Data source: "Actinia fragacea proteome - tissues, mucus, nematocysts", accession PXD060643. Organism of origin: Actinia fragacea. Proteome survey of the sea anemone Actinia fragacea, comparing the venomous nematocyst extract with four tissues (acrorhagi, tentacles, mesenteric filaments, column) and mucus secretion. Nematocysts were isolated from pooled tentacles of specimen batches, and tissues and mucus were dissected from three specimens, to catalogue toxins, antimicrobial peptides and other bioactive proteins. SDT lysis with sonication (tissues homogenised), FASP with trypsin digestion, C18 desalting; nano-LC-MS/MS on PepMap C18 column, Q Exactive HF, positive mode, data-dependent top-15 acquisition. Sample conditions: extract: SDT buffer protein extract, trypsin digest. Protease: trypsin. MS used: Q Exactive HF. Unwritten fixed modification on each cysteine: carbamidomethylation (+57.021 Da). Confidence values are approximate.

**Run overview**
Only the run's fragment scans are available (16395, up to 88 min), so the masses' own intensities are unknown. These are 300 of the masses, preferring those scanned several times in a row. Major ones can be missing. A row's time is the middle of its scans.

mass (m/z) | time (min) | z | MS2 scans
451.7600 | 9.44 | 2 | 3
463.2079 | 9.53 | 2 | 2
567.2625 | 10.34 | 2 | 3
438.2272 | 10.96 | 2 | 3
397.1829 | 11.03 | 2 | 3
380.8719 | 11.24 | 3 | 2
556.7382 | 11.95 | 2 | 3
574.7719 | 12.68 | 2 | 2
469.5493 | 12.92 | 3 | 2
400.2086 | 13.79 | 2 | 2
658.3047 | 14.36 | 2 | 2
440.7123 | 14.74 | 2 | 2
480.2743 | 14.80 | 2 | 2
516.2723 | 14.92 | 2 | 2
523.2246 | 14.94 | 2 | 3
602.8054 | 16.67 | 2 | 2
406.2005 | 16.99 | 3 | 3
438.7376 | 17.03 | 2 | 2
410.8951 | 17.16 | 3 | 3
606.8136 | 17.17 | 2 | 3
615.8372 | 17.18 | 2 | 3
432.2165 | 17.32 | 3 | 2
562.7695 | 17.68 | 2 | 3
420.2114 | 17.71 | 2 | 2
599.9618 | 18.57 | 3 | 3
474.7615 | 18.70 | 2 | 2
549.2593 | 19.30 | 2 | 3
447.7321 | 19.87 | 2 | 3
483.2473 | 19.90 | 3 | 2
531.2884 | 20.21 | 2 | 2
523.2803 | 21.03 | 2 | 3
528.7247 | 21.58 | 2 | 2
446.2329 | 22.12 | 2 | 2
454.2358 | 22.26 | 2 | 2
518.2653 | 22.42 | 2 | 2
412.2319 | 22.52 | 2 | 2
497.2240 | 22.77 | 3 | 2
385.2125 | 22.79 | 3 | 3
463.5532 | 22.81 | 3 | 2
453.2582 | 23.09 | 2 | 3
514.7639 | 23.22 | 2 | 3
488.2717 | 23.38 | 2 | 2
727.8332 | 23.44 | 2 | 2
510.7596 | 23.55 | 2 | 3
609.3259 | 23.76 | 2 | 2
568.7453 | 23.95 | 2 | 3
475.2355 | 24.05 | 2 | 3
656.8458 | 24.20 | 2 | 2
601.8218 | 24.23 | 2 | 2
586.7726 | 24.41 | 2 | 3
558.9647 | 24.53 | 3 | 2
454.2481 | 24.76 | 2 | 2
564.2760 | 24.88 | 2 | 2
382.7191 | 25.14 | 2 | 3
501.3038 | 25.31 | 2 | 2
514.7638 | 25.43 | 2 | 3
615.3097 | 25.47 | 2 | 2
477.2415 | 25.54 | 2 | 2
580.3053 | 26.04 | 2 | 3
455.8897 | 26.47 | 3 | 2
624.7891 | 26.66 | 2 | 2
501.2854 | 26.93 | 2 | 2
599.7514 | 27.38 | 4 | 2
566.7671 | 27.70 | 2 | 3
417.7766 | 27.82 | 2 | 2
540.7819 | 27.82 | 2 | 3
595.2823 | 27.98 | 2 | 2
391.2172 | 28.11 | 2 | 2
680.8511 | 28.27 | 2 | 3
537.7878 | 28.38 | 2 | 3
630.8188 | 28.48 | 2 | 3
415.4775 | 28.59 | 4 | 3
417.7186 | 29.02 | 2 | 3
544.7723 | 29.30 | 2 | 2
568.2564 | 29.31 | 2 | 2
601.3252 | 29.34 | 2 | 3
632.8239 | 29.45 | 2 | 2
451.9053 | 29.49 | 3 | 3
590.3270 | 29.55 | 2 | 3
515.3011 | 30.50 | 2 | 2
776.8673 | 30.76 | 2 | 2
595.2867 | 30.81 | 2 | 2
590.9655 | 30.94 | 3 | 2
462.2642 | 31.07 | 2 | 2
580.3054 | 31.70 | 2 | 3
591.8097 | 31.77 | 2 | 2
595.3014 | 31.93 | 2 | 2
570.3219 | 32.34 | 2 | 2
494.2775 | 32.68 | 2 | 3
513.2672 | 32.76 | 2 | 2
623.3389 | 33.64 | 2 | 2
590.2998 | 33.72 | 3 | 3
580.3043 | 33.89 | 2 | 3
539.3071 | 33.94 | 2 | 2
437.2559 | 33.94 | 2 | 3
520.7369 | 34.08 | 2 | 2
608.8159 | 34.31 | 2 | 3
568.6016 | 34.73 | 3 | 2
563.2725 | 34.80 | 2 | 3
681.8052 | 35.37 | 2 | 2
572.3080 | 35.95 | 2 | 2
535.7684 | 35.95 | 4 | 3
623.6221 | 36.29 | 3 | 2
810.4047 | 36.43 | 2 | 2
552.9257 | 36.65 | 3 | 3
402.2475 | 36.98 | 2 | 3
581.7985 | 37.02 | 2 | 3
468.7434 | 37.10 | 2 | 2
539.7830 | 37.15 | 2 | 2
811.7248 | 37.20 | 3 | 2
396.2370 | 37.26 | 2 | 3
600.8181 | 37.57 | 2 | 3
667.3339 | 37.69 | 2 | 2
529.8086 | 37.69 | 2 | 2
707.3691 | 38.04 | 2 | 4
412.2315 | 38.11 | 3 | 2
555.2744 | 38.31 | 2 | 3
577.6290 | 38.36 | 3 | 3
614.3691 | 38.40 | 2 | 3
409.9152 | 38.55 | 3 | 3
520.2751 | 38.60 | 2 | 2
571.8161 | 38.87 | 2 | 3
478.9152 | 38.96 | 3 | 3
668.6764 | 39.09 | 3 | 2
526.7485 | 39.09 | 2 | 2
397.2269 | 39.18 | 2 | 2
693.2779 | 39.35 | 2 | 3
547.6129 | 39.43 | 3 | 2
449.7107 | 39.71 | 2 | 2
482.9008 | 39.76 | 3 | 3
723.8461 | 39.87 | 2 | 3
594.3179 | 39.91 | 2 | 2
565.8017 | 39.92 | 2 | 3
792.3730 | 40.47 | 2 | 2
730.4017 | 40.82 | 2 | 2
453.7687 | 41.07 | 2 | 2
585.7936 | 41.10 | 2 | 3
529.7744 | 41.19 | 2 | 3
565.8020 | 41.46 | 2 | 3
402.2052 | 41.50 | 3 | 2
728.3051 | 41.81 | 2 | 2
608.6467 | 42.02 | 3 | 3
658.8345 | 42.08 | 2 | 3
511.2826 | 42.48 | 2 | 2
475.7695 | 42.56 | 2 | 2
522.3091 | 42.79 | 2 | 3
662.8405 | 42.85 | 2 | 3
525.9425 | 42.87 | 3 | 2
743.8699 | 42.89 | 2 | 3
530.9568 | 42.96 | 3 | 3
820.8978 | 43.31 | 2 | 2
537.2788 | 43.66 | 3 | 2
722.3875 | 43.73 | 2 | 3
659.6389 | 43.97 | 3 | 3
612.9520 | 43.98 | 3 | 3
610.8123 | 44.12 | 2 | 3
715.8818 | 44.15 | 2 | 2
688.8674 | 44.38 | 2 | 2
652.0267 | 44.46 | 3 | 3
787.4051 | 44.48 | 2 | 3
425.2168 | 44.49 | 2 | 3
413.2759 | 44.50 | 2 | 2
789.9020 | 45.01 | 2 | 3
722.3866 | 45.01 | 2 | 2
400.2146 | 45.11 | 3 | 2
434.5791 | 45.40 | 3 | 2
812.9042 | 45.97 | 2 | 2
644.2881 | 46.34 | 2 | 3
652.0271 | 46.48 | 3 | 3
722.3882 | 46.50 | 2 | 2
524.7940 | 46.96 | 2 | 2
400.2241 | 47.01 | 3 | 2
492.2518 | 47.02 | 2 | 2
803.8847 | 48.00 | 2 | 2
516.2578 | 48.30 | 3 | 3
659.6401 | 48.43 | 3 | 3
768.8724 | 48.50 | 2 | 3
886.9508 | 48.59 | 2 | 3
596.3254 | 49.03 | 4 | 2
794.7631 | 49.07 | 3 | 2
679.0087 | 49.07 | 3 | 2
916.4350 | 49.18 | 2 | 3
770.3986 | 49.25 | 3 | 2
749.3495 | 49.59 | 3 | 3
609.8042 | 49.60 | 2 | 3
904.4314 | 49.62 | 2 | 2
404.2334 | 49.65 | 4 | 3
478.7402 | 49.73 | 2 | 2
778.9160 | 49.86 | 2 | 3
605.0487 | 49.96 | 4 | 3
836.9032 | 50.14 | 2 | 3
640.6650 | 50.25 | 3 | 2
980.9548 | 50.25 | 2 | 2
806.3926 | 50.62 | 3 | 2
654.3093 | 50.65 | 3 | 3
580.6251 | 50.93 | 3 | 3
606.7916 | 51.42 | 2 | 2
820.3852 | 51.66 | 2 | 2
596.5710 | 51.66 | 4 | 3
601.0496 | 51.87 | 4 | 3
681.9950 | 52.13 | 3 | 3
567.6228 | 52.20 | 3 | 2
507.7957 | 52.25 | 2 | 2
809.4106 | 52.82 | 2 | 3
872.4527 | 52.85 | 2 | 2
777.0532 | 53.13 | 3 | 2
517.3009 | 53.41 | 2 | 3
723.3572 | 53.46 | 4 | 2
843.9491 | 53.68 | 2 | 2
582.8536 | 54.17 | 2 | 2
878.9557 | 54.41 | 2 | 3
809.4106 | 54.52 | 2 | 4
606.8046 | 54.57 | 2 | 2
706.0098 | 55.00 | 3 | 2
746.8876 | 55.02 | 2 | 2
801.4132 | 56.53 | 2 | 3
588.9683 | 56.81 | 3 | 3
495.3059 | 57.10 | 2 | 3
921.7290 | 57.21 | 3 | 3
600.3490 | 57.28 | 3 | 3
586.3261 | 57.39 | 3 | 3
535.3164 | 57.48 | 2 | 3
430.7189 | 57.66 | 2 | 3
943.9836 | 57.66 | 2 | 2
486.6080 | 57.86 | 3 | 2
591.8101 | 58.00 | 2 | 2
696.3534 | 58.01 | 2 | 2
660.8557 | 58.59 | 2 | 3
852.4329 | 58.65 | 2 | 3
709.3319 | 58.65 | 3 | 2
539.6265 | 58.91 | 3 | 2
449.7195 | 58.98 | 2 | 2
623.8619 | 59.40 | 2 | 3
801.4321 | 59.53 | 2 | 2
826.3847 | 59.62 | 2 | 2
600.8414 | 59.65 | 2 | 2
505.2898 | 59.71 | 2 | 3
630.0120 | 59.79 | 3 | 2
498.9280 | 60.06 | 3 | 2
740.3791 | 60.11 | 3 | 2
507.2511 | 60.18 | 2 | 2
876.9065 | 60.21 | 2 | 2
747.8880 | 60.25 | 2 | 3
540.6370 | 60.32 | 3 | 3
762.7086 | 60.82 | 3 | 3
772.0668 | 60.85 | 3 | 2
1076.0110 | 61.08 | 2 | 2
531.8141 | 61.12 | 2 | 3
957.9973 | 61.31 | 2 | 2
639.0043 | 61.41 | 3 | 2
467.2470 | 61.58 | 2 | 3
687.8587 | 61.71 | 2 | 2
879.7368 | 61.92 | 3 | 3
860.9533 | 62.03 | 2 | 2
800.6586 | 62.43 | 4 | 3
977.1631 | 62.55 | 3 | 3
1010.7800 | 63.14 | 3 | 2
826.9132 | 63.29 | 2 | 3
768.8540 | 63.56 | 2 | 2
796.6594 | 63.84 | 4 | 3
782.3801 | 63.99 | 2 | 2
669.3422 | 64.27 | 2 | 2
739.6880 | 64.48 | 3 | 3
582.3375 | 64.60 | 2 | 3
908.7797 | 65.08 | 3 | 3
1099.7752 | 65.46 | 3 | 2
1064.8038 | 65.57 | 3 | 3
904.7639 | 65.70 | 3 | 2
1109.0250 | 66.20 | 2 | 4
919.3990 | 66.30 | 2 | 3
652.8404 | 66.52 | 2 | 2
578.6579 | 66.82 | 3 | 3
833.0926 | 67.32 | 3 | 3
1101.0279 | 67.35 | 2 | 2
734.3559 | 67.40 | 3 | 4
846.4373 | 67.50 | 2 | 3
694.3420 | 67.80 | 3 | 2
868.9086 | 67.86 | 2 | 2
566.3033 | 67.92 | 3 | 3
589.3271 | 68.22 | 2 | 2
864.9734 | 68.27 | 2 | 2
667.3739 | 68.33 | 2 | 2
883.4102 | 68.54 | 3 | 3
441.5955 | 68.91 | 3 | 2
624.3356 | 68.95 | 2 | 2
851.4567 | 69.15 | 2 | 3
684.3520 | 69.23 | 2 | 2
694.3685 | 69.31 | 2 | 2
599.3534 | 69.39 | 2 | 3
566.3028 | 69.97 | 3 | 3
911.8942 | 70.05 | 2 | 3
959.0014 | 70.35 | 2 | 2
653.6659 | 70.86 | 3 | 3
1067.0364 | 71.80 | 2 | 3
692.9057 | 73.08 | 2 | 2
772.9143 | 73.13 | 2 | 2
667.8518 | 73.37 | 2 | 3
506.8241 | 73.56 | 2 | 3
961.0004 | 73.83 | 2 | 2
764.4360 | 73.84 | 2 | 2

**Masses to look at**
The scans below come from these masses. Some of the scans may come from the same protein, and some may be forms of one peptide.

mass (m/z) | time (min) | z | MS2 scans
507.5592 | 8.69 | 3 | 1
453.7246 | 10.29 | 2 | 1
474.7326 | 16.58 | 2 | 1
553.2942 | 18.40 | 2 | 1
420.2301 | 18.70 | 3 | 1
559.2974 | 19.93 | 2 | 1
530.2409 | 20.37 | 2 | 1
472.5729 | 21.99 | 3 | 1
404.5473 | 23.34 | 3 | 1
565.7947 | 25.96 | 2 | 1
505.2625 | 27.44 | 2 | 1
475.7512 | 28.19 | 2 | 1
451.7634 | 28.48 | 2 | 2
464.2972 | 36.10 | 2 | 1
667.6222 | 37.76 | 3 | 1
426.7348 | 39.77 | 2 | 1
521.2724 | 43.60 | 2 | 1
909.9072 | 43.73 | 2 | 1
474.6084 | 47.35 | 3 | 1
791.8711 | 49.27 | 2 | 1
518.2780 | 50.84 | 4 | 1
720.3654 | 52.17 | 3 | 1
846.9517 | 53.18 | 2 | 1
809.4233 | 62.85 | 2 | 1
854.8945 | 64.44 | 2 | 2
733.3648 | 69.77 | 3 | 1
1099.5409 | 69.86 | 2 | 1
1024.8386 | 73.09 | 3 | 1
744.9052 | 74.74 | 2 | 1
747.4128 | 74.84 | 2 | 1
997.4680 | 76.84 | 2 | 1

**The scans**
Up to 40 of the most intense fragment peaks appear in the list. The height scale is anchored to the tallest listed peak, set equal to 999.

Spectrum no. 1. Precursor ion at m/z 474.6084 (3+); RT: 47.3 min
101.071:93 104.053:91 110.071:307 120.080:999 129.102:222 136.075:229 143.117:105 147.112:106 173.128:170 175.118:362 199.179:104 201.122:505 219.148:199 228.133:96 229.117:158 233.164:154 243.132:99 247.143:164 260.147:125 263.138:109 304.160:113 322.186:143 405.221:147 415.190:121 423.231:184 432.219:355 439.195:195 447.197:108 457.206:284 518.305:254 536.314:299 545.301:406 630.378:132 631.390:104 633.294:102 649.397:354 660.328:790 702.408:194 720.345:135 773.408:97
Fragment annotation: 175.118 (y1), 304.160 (y2), 432.219 (y3), 545.301 (y4), 660.328 (y5), 773.408 (y6), 322.186 (b3), 423.231 (b4), 536.314 (b5), 649.397 (b6), 415.190 (y3-NH3), 405.221 (b4-H2O), 518.305 (b5-H2O), 631.390 (b6-H2O), 201.122 (int ID-CO), 229.117 (int ID), 101.071 (imm Q), 110.071 (imm H)
Proposed peptide: AIHTILIDLQER, near certain
Source protein: Titin-like isoform X3 (LOC116288075, A0A6P8HDK5, Actinia tenebrosa)

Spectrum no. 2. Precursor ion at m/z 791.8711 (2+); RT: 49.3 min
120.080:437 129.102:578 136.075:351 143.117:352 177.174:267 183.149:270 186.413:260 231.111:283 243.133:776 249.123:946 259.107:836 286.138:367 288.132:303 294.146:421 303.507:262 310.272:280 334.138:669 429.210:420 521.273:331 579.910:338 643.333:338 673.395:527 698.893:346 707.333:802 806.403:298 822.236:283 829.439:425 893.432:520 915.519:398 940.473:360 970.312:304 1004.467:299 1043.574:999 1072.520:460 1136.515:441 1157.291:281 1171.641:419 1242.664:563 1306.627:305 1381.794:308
Fragment annotation: 294.146 (y2), 521.273 (y4), 707.333 (y6), 806.403 (y7), 893.432 (y8), 1136.515 (y10), 1306.627 (y12), 334.138 (b3), 129.102 (y1-H2O), 643.333 (y6-CH4SO), 829.439 (y8-CH4SO), 1004.467 (y9-NH3), 1072.520 (y10-CH4SO), 259.107 (b2-H2O), 429.210 (b4-H2O), 249.123 (a2), 286.138 (int GLD), 120.080 (imm F)
Proposed peptide: EFGLDQSVADNIM[Oxidation]K, near certain
Source protein: fumarate hydratase (LOC116294387, A0A6P8HN98, Actinia tenebrosa)

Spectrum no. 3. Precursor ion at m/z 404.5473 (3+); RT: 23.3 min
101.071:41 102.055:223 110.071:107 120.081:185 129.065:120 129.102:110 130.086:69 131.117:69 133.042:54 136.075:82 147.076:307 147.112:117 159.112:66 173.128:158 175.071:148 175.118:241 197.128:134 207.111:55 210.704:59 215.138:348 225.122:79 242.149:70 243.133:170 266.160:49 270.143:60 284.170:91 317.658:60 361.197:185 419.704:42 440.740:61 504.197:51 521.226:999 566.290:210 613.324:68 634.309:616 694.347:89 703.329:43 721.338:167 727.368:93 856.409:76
Fragment annotation: 147.112 (y1), 284.170 (y2), 613.324 (y5), 727.368 (y6), 856.409 (y7), 243.133 (b2), 129.102 (y1-H2O), 130.086 (y1-NH3), 266.160 (y2-H2O), 419.704 (y7-H2O²⁺), 225.122 (b2-H2O), 215.138 (a2), 102.055 (imm E), 110.071 (imm H)
Proposed peptide: IELENSELHK, near certain
Source protein: N(G),N(G)-dimethylarginine dimethylaminohydrolase 1-like (LOC116297031, A0A6P8I8P1, Actinia tenebrosa)

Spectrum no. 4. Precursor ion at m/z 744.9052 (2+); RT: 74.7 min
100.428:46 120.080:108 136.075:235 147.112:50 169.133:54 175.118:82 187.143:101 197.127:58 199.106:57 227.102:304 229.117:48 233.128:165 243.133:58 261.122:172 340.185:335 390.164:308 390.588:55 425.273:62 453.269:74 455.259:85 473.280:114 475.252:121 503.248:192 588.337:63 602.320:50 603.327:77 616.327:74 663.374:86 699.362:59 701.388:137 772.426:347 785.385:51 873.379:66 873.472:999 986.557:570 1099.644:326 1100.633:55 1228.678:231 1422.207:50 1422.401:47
Fragment annotation: 175.118 (y1), 473.280 (y4), 602.320 (y5), 701.388 (y6), 772.426 (y7), 873.472 (y8), 986.557 (y9), 1099.644 (y10), 1228.678 (y11), 663.374 (y12²⁺), 261.122 (b2), 390.164 (b3), 503.248 (b4), 616.327 (b5), 699.362 (b6-H2O), 233.128 (a2), 475.252 (a4), 588.337 (a5), 199.106 (int PE-CO), 227.102 (int PE), 229.117 (int VE), 243.133 (int EL), 340.185 (int PEL), 453.269 (int PELI), 136.075 (imm Y)
Proposed peptide: YPELITAVENALR, near certain
Source protein: Ketimine reductase mu-crystallin (LOC116291186, A0A6P8HEL7, Actinia tenebrosa)

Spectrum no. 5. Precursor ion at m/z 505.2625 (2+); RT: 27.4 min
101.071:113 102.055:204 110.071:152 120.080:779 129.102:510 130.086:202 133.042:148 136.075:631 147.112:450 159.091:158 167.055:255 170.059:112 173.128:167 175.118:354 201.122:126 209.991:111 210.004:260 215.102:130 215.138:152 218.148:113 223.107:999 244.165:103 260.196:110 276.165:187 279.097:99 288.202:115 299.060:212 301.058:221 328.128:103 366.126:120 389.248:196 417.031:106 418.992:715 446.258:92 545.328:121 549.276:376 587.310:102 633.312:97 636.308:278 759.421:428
Fragment annotation: 147.112 (y1), 218.148 (y2), 446.258 (y4), 545.328 (y5), 759.421 (y7), 366.126 (b3), 129.102 (y1-H2O), 130.086 (y1-NH3), 201.122 (y2-NH3), 223.107 (a2), 102.055 (imm E), 136.075 (imm Y)
Proposed peptide: SYDVVVEAK, near certain
Source protein: Titin-like isoform X3 (LOC116288075, A0A6P8HDK5, Actinia tenebrosa)

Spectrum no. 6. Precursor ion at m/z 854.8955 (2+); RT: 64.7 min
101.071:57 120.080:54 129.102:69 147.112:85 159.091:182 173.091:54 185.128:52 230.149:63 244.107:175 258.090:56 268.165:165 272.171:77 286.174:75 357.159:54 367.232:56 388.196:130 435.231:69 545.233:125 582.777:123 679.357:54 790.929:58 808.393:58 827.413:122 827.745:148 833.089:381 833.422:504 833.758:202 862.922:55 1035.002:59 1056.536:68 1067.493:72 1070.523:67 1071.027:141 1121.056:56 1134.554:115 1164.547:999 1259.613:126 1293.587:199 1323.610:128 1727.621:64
Fragment annotation: 272.171 (y2), 435.231 (y3), 679.357 (y5), 808.393 (y6), 1067.493 (y8), 1164.547 (y9), 582.777 (y9²⁺), 1293.587 (y10), 173.091 (b2), 545.233 (b5), 357.159 (int PCV), 159.091 (imm W)
Proposed peptide: TAGWEPCVEMLYPR, near certain
Source protein: GFP-like non-fluorescent chromoprotein FP595 (LOC116287602, A0A6P8H3W9, Actinia tenebrosa)

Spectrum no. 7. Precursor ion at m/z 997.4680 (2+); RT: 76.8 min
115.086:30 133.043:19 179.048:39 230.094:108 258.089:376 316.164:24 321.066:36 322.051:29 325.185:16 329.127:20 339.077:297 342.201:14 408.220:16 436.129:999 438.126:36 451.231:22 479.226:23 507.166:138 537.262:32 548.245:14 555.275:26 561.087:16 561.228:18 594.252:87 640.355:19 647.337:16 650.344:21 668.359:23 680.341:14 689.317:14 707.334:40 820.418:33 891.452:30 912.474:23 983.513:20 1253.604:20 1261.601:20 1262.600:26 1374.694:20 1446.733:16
Fragment annotation: 179.048 (y1), 339.077 (y2), 436.129 (y3), 507.166 (y4), 555.275 (b6), 668.359 (b7), 912.474 (b9), 983.513 (b10), 1261.601 (b12), 1374.694 (b13), 321.066 (y2-H2O), 537.262 (b6-H2O), 650.344 (b7-H2O), 230.094 (int PC-CO), 258.089 (int PC), 316.164 (int PFA), 325.185 (int GGPL), 329.127 (int APC), 342.201 (int DIL), 479.226 (int PFAY), 594.252 (int PFAYD), 707.334 (int PFAYDI), 133.043 (imm C(cam)), 1262.600 (b12+i)
Proposed peptide: ITEGGPLPFAYDILAPCC, very likely
Source protein: GFP-like non-fluorescent chromoprotein FP595 (LOC116287602, A0A6P8H3W9, Actinia tenebrosa)

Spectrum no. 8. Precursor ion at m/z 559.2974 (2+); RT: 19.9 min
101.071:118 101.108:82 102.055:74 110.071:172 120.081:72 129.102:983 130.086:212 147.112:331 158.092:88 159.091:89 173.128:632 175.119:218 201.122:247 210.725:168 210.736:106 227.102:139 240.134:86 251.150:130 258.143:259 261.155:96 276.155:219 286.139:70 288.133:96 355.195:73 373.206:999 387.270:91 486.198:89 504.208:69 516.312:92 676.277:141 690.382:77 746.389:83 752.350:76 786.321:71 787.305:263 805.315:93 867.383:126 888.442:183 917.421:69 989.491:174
Fragment annotation: 147.112 (y1), 276.155 (y2), 373.206 (y3), 888.442 (y7), 989.491 (y8), 129.102 (y1-H2O), 130.086 (y1-NH3), 258.143 (y2-H2O), 355.195 (y3-H2O), 101.108 (a1), 504.208 (int TWES), 102.055 (imm E), 159.091 (imm W)
Proposed peptide: KTWESIPEK, near certain
Source protein: dihydrofolate reductase (LOC116293457, A0A6P8HK35, Actinia tenebrosa)

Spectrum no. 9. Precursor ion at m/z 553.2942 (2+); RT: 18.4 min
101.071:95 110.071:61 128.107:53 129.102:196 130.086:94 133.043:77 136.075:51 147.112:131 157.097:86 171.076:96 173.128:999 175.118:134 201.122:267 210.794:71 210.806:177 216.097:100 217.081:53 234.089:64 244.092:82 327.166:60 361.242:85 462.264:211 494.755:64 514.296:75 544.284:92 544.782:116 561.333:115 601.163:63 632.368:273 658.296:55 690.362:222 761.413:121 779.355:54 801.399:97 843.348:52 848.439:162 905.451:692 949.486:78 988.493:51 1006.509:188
Fragment annotation: 175.118 (y1), 462.264 (y4), 561.333 (y5), 632.368 (y6), 761.413 (y7), 848.439 (y8), 949.486 (y9), 1006.509 (y10), 157.097 (b2), 988.493 (y10-H2O), 494.755 (y10-H2O²⁺), 327.166 (b4-H2O), 129.102 (a2), 544.284 (parent-H2O²⁺), 544.782 (parent-NH3²⁺)
Proposed peptide: VGTSEAVTVSR, near certain
Source protein: Titin-like isoform X3 (LOC116288075, A0A6P8HDK5, Actinia tenebrosa)

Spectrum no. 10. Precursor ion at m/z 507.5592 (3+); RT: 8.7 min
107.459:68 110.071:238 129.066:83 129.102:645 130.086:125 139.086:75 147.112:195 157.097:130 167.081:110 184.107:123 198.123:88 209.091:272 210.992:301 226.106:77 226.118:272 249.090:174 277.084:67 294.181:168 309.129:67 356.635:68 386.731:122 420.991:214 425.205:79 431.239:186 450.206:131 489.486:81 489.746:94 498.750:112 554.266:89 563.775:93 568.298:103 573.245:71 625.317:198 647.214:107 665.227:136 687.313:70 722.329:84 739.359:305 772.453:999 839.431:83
Fragment annotation: 147.112 (y1), 294.181 (y2), 431.239 (y3), 568.298 (y4), 625.317 (y5), 739.359 (y6), 498.750 (y9²⁺), 687.313 (y12²⁺), 249.090 (b2), 129.102 (y1-H2O), 130.086 (y1-NH3), 722.329 (y6-NH3), 489.746 (y9-H2O²⁺), 554.266 (y10-H2O²⁺), 665.227 (b6-H2O), 309.129 (int NGH), 110.071 (imm H)
Proposed peptide: M[Oxidation]TM[Oxidation]EGTVNGHHFK, near certain
Source protein: GFP-like non-fluorescent chromoprotein FP595 (LOC116287602, A0A6P8H3W9, Actinia tenebrosa)

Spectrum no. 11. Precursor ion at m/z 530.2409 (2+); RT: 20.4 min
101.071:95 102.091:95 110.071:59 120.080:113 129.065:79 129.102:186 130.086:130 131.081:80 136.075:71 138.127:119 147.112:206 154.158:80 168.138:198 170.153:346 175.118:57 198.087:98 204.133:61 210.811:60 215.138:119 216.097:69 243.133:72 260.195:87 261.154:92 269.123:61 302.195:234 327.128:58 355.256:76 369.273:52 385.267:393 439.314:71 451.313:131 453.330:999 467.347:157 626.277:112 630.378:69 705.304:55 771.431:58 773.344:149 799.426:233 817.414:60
Fragment annotation: 147.112 (y1), 261.154 (y2), 626.277 (y5), 773.344 (y6), 129.065 (b2), 216.097 (b3), 129.102 (y1-H2O), 130.086 (y1-NH3), 198.087 (b3-H2O), 269.123 (b4-H2O), 101.071 (a2), 120.080 (imm F), 136.075 (imm Y)
Proposed peptide: GASAFSDYNK, near certain
Source protein: F-actin-capping protein subunit alpha (LOC116307558, A0A6P8JA57, Actinia tenebrosa)

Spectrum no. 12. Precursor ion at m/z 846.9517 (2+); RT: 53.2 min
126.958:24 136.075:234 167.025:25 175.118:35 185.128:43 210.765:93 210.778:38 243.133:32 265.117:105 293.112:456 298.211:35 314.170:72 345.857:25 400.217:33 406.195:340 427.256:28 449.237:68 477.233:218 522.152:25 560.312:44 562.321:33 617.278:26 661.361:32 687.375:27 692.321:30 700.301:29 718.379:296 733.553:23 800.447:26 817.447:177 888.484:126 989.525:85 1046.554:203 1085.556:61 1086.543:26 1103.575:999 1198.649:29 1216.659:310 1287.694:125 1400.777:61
Fragment annotation: 175.118 (y1), 560.312 (y5), 661.361 (y6), 718.379 (y7), 817.447 (y8), 888.484 (y9), 989.525 (y10), 1046.554 (y11), 1103.575 (y12), 1216.659 (y13), 1287.694 (y14), 1400.777 (y15), 293.112 (b2), 406.195 (b3), 477.233 (b4), 1085.556 (y12-H2O), 1086.543 (y12-NH3), 1198.649 (y13-H2O), 265.117 (a2), 449.237 (a4), 185.128 (int LA), 243.133 (int EL), 298.211 (int LAI), 314.170 (int ELA), 427.256 (int ELAI), 136.075 (imm Y)
Proposed peptide: YELAIGGTAVGTGLNTR, near certain
Source protein: fumarate hydratase (LOC116294387, A0A6P8HN98, Actinia tenebrosa)

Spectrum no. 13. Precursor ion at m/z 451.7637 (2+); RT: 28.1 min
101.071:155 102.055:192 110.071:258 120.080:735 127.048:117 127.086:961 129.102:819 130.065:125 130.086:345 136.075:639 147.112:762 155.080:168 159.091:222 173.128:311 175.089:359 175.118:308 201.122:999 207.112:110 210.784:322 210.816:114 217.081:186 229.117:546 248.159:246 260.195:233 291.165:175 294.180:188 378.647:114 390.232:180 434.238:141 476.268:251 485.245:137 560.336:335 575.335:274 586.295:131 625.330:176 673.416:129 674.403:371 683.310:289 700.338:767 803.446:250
Fragment annotation: 147.112 (y1), 260.195 (y2), 476.268 (y4), 575.335 (y5), 674.403 (y6), 803.446 (y7), 229.117 (b2), 129.102 (y1-H2O), 130.086 (y1-NH3), 201.122 (a2), 102.055 (imm E)
Proposed peptide: VEVVSELK, near certain
Source protein: Eukaryotic translation initiation factor 3 subunit E (LOC116297784, A0A6P8I350, Actinia tenebrosa)

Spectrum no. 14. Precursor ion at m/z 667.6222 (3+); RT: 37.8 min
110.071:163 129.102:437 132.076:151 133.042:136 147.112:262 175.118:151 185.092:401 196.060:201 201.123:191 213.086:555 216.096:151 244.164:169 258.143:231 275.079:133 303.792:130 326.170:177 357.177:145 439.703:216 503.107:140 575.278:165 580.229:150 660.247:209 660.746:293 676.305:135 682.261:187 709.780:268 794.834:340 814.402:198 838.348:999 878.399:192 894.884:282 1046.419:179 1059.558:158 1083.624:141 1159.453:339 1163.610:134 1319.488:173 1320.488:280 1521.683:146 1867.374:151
Fragment annotation: 147.112 (y1), 682.261 (y6), 1159.453 (y11), 580.229 (y11²⁺), 1319.488 (y12), 660.247 (y12²⁺), 709.780 (y13²⁺), 794.834 (y15²⁺), 838.348 (y16²⁺), 894.884 (y17²⁺), 213.086 (b2), 326.170 (b3), 129.102 (y1-H2O), 185.092 (a2), 201.123 (int IS), 258.143 (int ISG), 275.079 (int CGG), 110.071 (imm H), 133.042 (imm C(cam)), 660.746 (y12²⁺+i), 1320.488 (y12+i)
Proposed peptide: DPISGLVCGGPEHGSCACK, very likely
Source protein: Integrin beta (LOC116296725, A0A6P8I7I9, Actinia tenebrosa)

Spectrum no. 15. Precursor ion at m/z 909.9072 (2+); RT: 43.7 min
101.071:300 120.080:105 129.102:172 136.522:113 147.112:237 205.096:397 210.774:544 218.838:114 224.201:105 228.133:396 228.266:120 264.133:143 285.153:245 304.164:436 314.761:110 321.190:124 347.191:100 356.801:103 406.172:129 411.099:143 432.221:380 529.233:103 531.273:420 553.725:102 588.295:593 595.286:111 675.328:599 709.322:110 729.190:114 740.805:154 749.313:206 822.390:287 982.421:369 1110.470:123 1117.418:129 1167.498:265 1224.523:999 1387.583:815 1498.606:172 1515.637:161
Fragment annotation: no ion series assigned
Proposed peptide: not identified

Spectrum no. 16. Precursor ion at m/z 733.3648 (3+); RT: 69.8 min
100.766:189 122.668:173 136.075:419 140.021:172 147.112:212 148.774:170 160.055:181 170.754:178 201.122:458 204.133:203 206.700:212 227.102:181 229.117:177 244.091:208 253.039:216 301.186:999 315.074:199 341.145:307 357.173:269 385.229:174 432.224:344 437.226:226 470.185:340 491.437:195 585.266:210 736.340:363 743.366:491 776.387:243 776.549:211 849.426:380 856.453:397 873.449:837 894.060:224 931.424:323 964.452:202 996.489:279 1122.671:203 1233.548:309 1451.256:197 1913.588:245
Fragment annotation: 147.112 (y1), 204.133 (y2), 301.186 (y3), 432.224 (y4), 776.387 (y8), 873.449 (y9), 437.226 (y9²⁺), 743.366 (b7), 856.453 (b8), 341.145 (int PEN), 470.185 (int PENE)
Proposed peptide: CGLGELLLPENEPGSSIMPGK, very likely
Source protein: fumarate hydratase (LOC116294387, A0A6P8HN98, Actinia tenebrosa)
Looks chimeric with: DLQDFLACCVVK (2+, m/z 734.35): 229.117 (b2), 357.173 (b3), 736.340 (y6), 849.426 (y7), 996.489 (y8)

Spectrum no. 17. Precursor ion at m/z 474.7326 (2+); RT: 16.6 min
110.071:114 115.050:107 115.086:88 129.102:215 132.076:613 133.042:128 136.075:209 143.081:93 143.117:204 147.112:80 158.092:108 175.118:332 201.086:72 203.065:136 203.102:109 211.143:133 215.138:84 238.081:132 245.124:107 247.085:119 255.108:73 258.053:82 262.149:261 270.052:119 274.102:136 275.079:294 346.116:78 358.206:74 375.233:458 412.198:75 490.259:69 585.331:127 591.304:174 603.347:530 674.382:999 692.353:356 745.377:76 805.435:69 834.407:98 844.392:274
Fragment annotation: 490.259 (y4), 603.347 (y5), 674.382 (y6), 834.407 (y7), 275.079 (b2), 346.116 (b3), 585.331 (y5-H2O), 258.053 (b2-NH3), 247.085 (a2), 133.042 (imm C(cam))
Proposed peptide: NCALSVRE, near certain
Source protein: Uncharacterized protein LOC116291823 (LOC116291823, A0A6P8HQK2, Actinia tenebrosa)

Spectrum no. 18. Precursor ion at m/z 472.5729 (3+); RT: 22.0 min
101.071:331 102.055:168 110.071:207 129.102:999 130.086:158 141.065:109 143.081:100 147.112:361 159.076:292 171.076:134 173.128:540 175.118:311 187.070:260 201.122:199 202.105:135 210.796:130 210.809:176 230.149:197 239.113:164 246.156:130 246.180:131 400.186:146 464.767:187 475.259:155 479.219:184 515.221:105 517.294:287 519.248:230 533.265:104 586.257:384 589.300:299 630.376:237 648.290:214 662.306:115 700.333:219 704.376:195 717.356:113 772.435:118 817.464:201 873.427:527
Fragment annotation: 175.118 (y1), 475.259 (y4), 589.300 (y5), 717.356 (y6), 239.113 (b2), 515.221 (b4), 586.257 (b5), 700.333 (y6-NH3), 101.071 (imm Q), 102.055 (imm E), 110.071 (imm H)
Proposed peptide: HTFEALQNSNVR, near certain
Source protein: Switch-associated protein 70-like (LOC116303334, A0A6P8IQN5, Actinia tenebrosa)

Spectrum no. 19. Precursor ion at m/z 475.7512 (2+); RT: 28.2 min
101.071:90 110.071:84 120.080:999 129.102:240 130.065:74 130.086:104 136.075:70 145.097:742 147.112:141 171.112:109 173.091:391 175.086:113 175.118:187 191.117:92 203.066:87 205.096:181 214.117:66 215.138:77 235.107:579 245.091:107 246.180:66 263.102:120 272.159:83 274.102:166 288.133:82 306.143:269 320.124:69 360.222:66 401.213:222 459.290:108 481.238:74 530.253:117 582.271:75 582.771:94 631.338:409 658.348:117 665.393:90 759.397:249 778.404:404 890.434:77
Fragment annotation: 147.112 (y1), 246.180 (y2), 360.222 (y3), 459.290 (y4), 631.338 (y6), 778.404 (y7), 173.091 (b2), 129.102 (y1-H2O), 130.086 (y1-NH3), 145.097 (a2), 205.096 (int FG), 214.117 (int VN), 320.124 (int FGD), 120.080 (imm F)
Proposed peptide: TAFGDVNVK, near certain
Source protein: Integrin beta (LOC116296725, A0A6P8I7I9, Actinia tenebrosa)

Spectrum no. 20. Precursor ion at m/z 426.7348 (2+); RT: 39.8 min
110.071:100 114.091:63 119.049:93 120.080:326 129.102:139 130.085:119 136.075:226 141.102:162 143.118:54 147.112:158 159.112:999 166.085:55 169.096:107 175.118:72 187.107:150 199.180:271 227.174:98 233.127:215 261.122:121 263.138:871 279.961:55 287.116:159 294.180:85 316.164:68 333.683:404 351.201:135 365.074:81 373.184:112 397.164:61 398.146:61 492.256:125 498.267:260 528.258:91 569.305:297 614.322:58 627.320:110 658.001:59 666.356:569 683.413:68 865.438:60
Fragment annotation: 147.112 (y1), 294.180 (y2), 351.201 (y3), 498.267 (y4), 569.305 (y5), 666.356 (y6), 333.683 (y6²⁺), 187.107 (b2), 129.102 (y1-H2O), 130.085 (y1-NH3), 169.096 (b2-H2O), 159.112 (a2), 316.164 (int PAF), 373.184 (int PAFG), 120.080 (imm F)
Proposed peptide: SVPAFGFK, near certain
Source protein: Integrin beta (LOC116296725, A0A6P8I7I9, Actinia tenebrosa)

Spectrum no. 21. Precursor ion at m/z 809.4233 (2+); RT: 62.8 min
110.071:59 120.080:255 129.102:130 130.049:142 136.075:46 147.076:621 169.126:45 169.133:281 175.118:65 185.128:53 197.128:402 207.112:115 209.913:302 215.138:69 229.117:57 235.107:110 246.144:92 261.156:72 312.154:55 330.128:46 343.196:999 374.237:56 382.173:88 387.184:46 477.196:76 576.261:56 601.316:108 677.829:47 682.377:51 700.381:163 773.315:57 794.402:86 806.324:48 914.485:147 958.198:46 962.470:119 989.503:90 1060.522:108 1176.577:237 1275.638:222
Fragment annotation: 147.076 (y1), 246.144 (y2), 343.196 (y3), 387.184 (b3), 601.316 (b5), 700.381 (b6), 962.470 (b8), 1176.577 (b10), 1275.638 (b11), 130.049 (y1-NH3), 229.117 (y2-NH3), 682.377 (b6-H2O), 169.133 (int VP-CO), 197.128 (int VP), 215.138 (int TI), 312.154 (int DVP), 330.128 (int DVD), 477.196 (int FDVD), 120.080 (imm F)
Proposed peptide: KEETIVFDVDVPVQ, near certain
Source protein: Titin-like isoform X3 (LOC116288075, A0A6P8HDK5, Actinia tenebrosa)

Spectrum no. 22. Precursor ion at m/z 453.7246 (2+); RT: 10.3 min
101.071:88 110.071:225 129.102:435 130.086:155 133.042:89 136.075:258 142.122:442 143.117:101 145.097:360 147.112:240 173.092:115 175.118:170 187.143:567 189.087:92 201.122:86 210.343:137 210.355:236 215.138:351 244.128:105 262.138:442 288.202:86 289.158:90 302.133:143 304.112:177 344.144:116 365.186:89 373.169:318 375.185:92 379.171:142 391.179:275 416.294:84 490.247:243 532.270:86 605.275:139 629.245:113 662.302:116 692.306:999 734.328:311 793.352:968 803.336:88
Fragment annotation: 147.112 (y1), 262.138 (y2), 391.179 (y3), 490.247 (y4), 605.275 (y5), 692.306 (y6), 793.352 (y7), 215.138 (b2), 129.102 (y1-H2O), 130.086 (y1-NH3), 244.128 (y2-H2O), 373.169 (y3-H2O), 187.143 (a2), 189.087 (int TS), 302.133 (int SDV), 304.112 (int TSD), 344.144 (int DVE)
Proposed peptide: ITSDVEDK, near certain
Source protein: dihydrofolate reductase (LOC116293457, A0A6P8HK35, Actinia tenebrosa)

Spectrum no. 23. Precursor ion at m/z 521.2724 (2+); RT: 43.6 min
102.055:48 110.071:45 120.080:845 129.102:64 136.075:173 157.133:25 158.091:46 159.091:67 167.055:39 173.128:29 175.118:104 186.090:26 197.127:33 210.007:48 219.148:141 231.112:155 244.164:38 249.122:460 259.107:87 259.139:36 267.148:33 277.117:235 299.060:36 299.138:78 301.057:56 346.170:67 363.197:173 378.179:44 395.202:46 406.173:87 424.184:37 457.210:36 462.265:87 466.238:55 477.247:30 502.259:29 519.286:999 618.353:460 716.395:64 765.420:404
Fragment annotation: 175.118 (y1), 363.197 (y3), 462.265 (y4), 519.286 (y5), 618.353 (y6), 765.420 (y7), 277.117 (b2), 424.184 (b3), 158.091 (y1-NH3), 259.139 (y2-NH3), 346.170 (y3-NH3), 502.259 (y5-NH3), 259.107 (b2-H2O), 406.173 (b3-H2O), 102.055 (a1), 249.122 (a2), 120.080 (imm F)
Proposed peptide: EFFVGVSTR, near certain
Source protein: N(G),N(G)-dimethylarginine dimethylaminohydrolase 1-like (LOC116297031, A0A6P8I8P1, Actinia tenebrosa)

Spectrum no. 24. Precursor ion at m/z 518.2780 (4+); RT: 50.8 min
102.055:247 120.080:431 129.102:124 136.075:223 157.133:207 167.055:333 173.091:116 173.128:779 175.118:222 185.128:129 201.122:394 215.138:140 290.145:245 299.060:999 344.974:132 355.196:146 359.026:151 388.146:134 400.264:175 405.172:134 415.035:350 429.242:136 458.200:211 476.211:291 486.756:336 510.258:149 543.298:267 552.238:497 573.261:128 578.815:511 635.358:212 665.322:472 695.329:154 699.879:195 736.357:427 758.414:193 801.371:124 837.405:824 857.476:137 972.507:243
Fragment annotation: 175.118 (y1), 400.264 (y3), 758.414 (y6), 857.476 (y7), 429.242 (y7²⁺), 972.507 (y8), 486.756 (y8²⁺), 543.298 (y9²⁺), 578.815 (y10²⁺), 635.358 (y11²⁺), 699.879 (y12²⁺), 405.172 (b3), 476.211 (b4), 573.261 (b5), 801.371 (b7), 388.146 (b3-NH3), 458.200 (b4-H2O), 102.055 (imm E), 120.080 (imm F)
Proposed peptide: QEFAPVELAIDVDKDKPR, near certain
Source protein: Titin-like isoform X3 (LOC116288075, A0A6P8HDK5, Actinia tenebrosa)

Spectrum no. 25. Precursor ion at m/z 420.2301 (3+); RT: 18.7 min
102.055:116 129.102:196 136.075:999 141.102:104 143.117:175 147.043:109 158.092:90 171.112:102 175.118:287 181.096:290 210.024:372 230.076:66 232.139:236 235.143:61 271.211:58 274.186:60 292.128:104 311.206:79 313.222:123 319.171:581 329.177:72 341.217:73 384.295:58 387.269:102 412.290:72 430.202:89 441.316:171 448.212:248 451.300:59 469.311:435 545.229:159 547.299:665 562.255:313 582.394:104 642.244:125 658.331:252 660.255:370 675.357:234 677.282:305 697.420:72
Fragment annotation: 175.118 (y1), 232.139 (y2), 319.171 (y3), 448.212 (y4), 562.255 (y5), 677.282 (y6), 313.222 (b3), 412.290 (b4), 469.311 (b5), 582.394 (b6), 697.420 (b7), 158.092 (y1-NH3), 430.202 (y4-H2O), 545.229 (y5-NH3), 660.255 (y6-NH3), 451.300 (b5-H2O), 384.295 (a4), 441.316 (a5), 143.117 (int AV-CO), 171.112 (int AV), 230.076 (int DN), 341.217 (int IAVG), 102.055 (imm E)
Proposed peptide: KIAVGIDNESGR, near certain
Source protein: DELTA-actitoxin-Afr1e (A0A515MEM9, Actinia fragacea)

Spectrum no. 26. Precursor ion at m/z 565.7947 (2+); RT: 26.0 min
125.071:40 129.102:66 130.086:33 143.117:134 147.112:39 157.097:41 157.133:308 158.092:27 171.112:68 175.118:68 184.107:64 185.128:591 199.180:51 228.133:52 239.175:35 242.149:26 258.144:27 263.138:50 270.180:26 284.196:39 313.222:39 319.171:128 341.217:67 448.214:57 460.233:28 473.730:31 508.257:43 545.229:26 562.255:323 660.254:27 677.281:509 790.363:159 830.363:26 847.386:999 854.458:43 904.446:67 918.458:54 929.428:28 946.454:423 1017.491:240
Relative to scan 25, the neutral mass is about 128.09 Da lighter. The peaks in common include scan 25's y1, y3, y4, y5 and y6. Moved by the same mass: that scan's b3 to 185.128 (b2 here), b4 to 284.196 (b3 here), b5 to 341.217 (b4 here).
Fragment annotation: 175.118 (y1), 319.171 (y3), 448.214 (y4), 562.255 (y5), 677.281 (y6), 790.363 (y7), 847.386 (y8), 946.454 (y9), 473.730 (y9²⁺), 1017.491 (y10), 185.128 (b2), 284.196 (b3), 341.217 (b4), 158.092 (y1-NH3), 545.229 (y5-NH3), 660.254 (y6-NH3), 830.363 (y8-NH3), 929.428 (y9-NH3), 157.133 (a2), 313.222 (a4), 129.102 (int VG-CO), 143.117 (int AV-CO), 157.097 (int VG), 171.112 (int AV), 228.133 (int AVG), 270.180 (int VGI)
Proposed peptide: IAVGIDNESGR, near certain
Source protein: DELTA-actitoxin-Afr1e (A0A515MEM9, Actinia fragacea)

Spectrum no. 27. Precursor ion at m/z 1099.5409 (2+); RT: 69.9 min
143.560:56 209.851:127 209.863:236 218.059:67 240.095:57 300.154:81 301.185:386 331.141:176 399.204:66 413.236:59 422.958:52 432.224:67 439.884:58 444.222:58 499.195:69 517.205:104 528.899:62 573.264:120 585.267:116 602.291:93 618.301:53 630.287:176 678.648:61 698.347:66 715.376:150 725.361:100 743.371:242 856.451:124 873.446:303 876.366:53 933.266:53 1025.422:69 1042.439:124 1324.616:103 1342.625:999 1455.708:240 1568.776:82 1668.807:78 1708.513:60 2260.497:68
The same neutral mass as scan 16, at another charge and at about the same time. Recurring here: scan 16's b7, b8, y3, y4 and y9.
Fragment annotation: 301.185 (y3), 432.224 (y4), 873.446 (y9), 1342.625 (y13), 1455.708 (y14), 1568.776 (y15), 218.059 (b2), 331.141 (b3), 517.205 (b5), 630.287 (b6), 743.371 (b7), 856.451 (b8), 1324.616 (y13-H2O), 499.195 (b5-H2O), 725.361 (b7-H2O), 602.291 (a6), 715.376 (a7), 300.154 (int LGE), 399.204 (int IMPG), 413.236 (int LGEL), 573.264 (int PGSSIM)
Proposed peptide: CGLGELLLPENEPGSSIMPGK, very likely
Source protein: fumarate hydratase (LOC116294387, A0A6P8HN98, Actinia tenebrosa)

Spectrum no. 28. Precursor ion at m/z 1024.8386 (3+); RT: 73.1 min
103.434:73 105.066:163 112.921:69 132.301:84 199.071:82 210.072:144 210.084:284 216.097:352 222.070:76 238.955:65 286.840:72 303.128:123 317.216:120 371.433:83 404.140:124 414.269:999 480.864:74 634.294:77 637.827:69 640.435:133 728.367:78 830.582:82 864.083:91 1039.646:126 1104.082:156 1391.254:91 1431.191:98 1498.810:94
Fragment annotation: 317.216 (y3), 414.269 (y4), 640.435 (y6), 1039.646 (y10), 1498.810 (y14), 216.097 (b2), 303.128 (b3), 199.071 (b2-NH3), 404.140 (int SSND)
Proposed peptide: SQSSNDTFPTAMHVACAVEVNSVLIPGLK, very likely
Source protein: fumarate hydratase (LOC116294387, A0A6P8HN98, Actinia tenebrosa)

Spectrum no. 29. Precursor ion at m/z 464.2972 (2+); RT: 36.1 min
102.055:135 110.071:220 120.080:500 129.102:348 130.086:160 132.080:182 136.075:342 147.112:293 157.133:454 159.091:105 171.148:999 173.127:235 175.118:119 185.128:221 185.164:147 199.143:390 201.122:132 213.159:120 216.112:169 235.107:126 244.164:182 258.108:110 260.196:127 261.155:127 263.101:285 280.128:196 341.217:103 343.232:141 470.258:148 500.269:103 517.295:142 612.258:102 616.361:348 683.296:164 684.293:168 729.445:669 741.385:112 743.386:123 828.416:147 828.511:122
Fragment annotation: 147.112 (y1), 260.196 (y2), 517.295 (y4), 616.361 (y5), 729.445 (y6), 828.511 (y7), 199.143 (b2), 129.102 (y1-H2O), 130.086 (y1-NH3), 500.269 (y4-NH3), 171.148 (a2), 341.217 (int LVQ), 470.258 (int LVQE), 102.055 (imm E)
Proposed peptide: VVLVQELK, near certain
Source protein: Titin-like isoform X3 (LOC116288075, A0A6P8HDK5, Actinia tenebrosa)

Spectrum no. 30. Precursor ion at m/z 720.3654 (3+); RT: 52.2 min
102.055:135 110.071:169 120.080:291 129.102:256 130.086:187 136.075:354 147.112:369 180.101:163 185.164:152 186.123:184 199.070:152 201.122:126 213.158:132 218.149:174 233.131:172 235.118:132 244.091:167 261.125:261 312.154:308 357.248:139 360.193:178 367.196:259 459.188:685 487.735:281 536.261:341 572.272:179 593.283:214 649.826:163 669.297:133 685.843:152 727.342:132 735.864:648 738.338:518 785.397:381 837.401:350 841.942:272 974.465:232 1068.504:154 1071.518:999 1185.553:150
Fragment annotation: 147.112 (y1), 218.149 (y2), 738.338 (y7), 837.401 (y8), 974.465 (y9), 487.735 (y9²⁺), 1071.518 (y10), 536.261 (y10²⁺), 1185.553 (y11), 593.283 (y11²⁺), 649.826 (y12²⁺), 735.864 (y14²⁺), 785.397 (y15²⁺), 841.942 (y16²⁺), 129.102 (y1-H2O), 130.086 (y1-NH3), 201.122 (y2-NH3), 199.070 (b2-H2O), 312.154 (b3-H2O), 459.188 (b4-H2O), 572.272 (b5-H2O), 102.055 (a1), 185.164 (int LV-CO), 213.158 (int LV), 233.131 (int LM[Oxidation]-CO), 235.118 (int PH), 261.125 (int LM[Oxidation]), 360.193 (int M[Oxidation]LV), 669.297 (int PHVGYD), 110.071 (imm H), 136.075 (imm Y)
Proposed peptide: ESLM[Oxidation]LVTALNPHVGYDNAAK, near certain
Source protein: fumarate hydratase (LOC116294387, A0A6P8HN98, Actinia tenebrosa)

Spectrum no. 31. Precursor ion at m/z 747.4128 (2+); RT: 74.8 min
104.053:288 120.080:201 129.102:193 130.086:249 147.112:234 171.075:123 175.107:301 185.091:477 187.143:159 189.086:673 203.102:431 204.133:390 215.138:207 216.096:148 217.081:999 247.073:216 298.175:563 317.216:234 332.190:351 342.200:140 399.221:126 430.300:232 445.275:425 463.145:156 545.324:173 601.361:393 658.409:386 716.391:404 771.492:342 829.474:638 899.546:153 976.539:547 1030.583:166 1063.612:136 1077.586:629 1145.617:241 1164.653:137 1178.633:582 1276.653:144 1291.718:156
Fragment annotation: 147.112 (y1), 332.190 (y3), 445.275 (y4), 601.361 (y6), 716.391 (y7), 829.474 (y8), 976.539 (y9), 1077.586 (y10), 1178.633 (y11), 1291.718 (y12), 203.102 (b2), 129.102 (y1-H2O), 130.086 (y1-NH3), 185.091 (b2-H2O), 298.175 (b3-H2O), 399.221 (b4-H2O), 175.107 (a2), 187.143 (int TL-CO), 215.138 (int TL), 120.080 (imm F)
Proposed peptide: TTLTTFLDGVLGQK, near certain
Source protein: Titin-like isoform X3 (LOC116288075, A0A6P8HDK5, Actinia tenebrosa)

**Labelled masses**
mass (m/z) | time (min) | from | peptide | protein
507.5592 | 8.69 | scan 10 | M[Oxidation]TM[Oxidation]EGTVNGHHFK | GFP-like non-fluorescent chromoprotein FP595 (A0A6P8H3W9)
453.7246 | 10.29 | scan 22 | ITSDVEDK | dihydrofolate reductase (A0A6P8HK35)
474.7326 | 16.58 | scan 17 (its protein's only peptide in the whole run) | NCALSVRE | Uncharacterized protein LOC116291823 (A0A6P8HQK2) (rests on one peptide)
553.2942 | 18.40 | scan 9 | VGTSEAVTVSR | Titin-like isoform X3 (A0A6P8HDK5)
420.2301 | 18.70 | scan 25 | KIAVGIDNESGR | DELTA-actitoxin-Afr1e (A0A515MEM9)
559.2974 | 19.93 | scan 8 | KTWESIPEK | dihydrofolate reductase (A0A6P8HK35)
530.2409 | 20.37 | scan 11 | GASAFSDYNK | F-actin-capping protein subunit alpha (A0A6P8JA57)
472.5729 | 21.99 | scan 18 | HTFEALQNSNVR | Switch-associated protein 70-like (A0A6P8IQN5)
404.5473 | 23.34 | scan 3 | IELENSELHK | N(G),N(G)-dimethylarginine dimethylaminohydrolase 1-like (A0A6P8I8P1)
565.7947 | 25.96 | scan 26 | IAVGIDNESGR | DELTA-actitoxin-Afr1e (A0A515MEM9)
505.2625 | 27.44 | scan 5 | SYDVVVEAK | Titin-like isoform X3 (A0A6P8HDK5)
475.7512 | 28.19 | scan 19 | TAFGDVNVK | Integrin beta (A0A6P8I7I9)
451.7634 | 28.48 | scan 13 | VEVVSELK | Eukaryotic translation initiation factor 3 subunit E (A0A6P8I350)
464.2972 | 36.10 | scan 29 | VVLVQELK | Titin-like isoform X3 (A0A6P8HDK5)
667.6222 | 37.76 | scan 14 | DPISGLVCGGPEHGSCACK | Integrin beta (A0A6P8I7I9)
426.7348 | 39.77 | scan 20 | SVPAFGFK | Integrin beta (A0A6P8I7I9)
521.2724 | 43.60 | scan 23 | EFFVGVSTR | N(G),N(G)-dimethylarginine dimethylaminohydrolase 1-like (A0A6P8I8P1)
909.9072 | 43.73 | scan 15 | unassigned | -
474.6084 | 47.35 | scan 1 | AIHTILIDLQER | Titin-like isoform X3 (A0A6P8HDK5)
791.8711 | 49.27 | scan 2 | EFGLDQSVADNIM[Oxidation]K | fumarate hydratase (A0A6P8HN98)
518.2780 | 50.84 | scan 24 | QEFAPVELAIDVDKDKPR | Titin-like isoform X3 (A0A6P8HDK5)
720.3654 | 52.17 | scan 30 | ESLM[Oxidation]LVTALNPHVGYDNAAK | fumarate hydratase (A0A6P8HN98)
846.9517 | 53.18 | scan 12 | YELAIGGTAVGTGLNTR | fumarate hydratase (A0A6P8HN98)
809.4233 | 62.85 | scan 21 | KEETIVFDVDVPVQ | Titin-like isoform X3 (A0A6P8HDK5)
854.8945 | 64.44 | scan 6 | TAGWEPCVEMLYPR | GFP-like non-fluorescent chromoprotein FP595 (A0A6P8H3W9)
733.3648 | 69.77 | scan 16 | CGLGELLLPENEPGSSIMPGK | fumarate hydratase (A0A6P8HN98)
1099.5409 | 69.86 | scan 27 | CGLGELLLPENEPGSSIMPGK | fumarate hydratase (A0A6P8HN98)
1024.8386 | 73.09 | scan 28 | SQSSNDTFPTAMHVACAVEVNSVLIPGLK | fumarate hydratase (A0A6P8HN98)
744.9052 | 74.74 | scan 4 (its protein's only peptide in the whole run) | YPELITAVENALR | Ketimine reductase mu-crystallin (A0A6P8HEL7) (rests on one peptide)
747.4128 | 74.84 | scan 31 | TTLTTFLDGVLGQK | Titin-like isoform X3 (A0A6P8HDK5)
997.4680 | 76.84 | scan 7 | ITEGGPLPFAYDILAPCC | GFP-like non-fluorescent chromoprotein FP595 (A0A6P8H3W9)

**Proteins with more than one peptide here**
- Scans 1, 5, 9, 21, 24, 29 and 31: 7 peptides of Titin-like isoform X3 (LOC116288075, A0A6P8HDK5, Actinia tenebrosa). These scans cover residues 1131-1142, 1337-1347, 1637-1650, 2024-2031, 3882-3895, 4085-4102 and 5512-5520 of its 15255 residues.
- Scans 2, 12, 16, 27, 28 and 30: 5 peptides of fumarate hydratase (LOC116294387, A0A6P8HN98, Actinia tenebrosa). These scans cover residues 97-110, 172-200, 258-274, 339-359 and 439-458 of its 498 residues.
- Scans 3 and 23: 2 peptides of N(G),N(G)-dimethylarginine dimethylaminohydrolase 1-like (LOC116297031, A0A6P8I8P1, Actinia tenebrosa). These scans cover residues 130-138 and 245-254 of its 267 residues.
- Scans 6, 7 and 10: 3 peptides of GFP-like non-fluorescent chromoprotein FP595 (LOC116287602, A0A6P8H3W9, Actinia tenebrosa). These scans cover residues 13-25, 45-62 and 137-150 of its 231 residues.
- Scans 8 and 22: 2 peptides of dihydrofolate reductase (LOC116293457, A0A6P8HK35, Actinia tenebrosa). These scans cover residues 40-47 and 58-66 of its 187 residues.
- Scans 14, 19 and 20: 3 peptides of Integrin beta (LOC116296725, A0A6P8I7I9, Actinia tenebrosa). These scans cover residues 194-201, 429-437 and 564-582 of its 798 residues.
- Scans 25 and 26: 2 peptides of DELTA-actitoxin-Afr1e (A0A515MEM9, Actinia fragacea). These scans cover residues 32-43 of its 179 residues.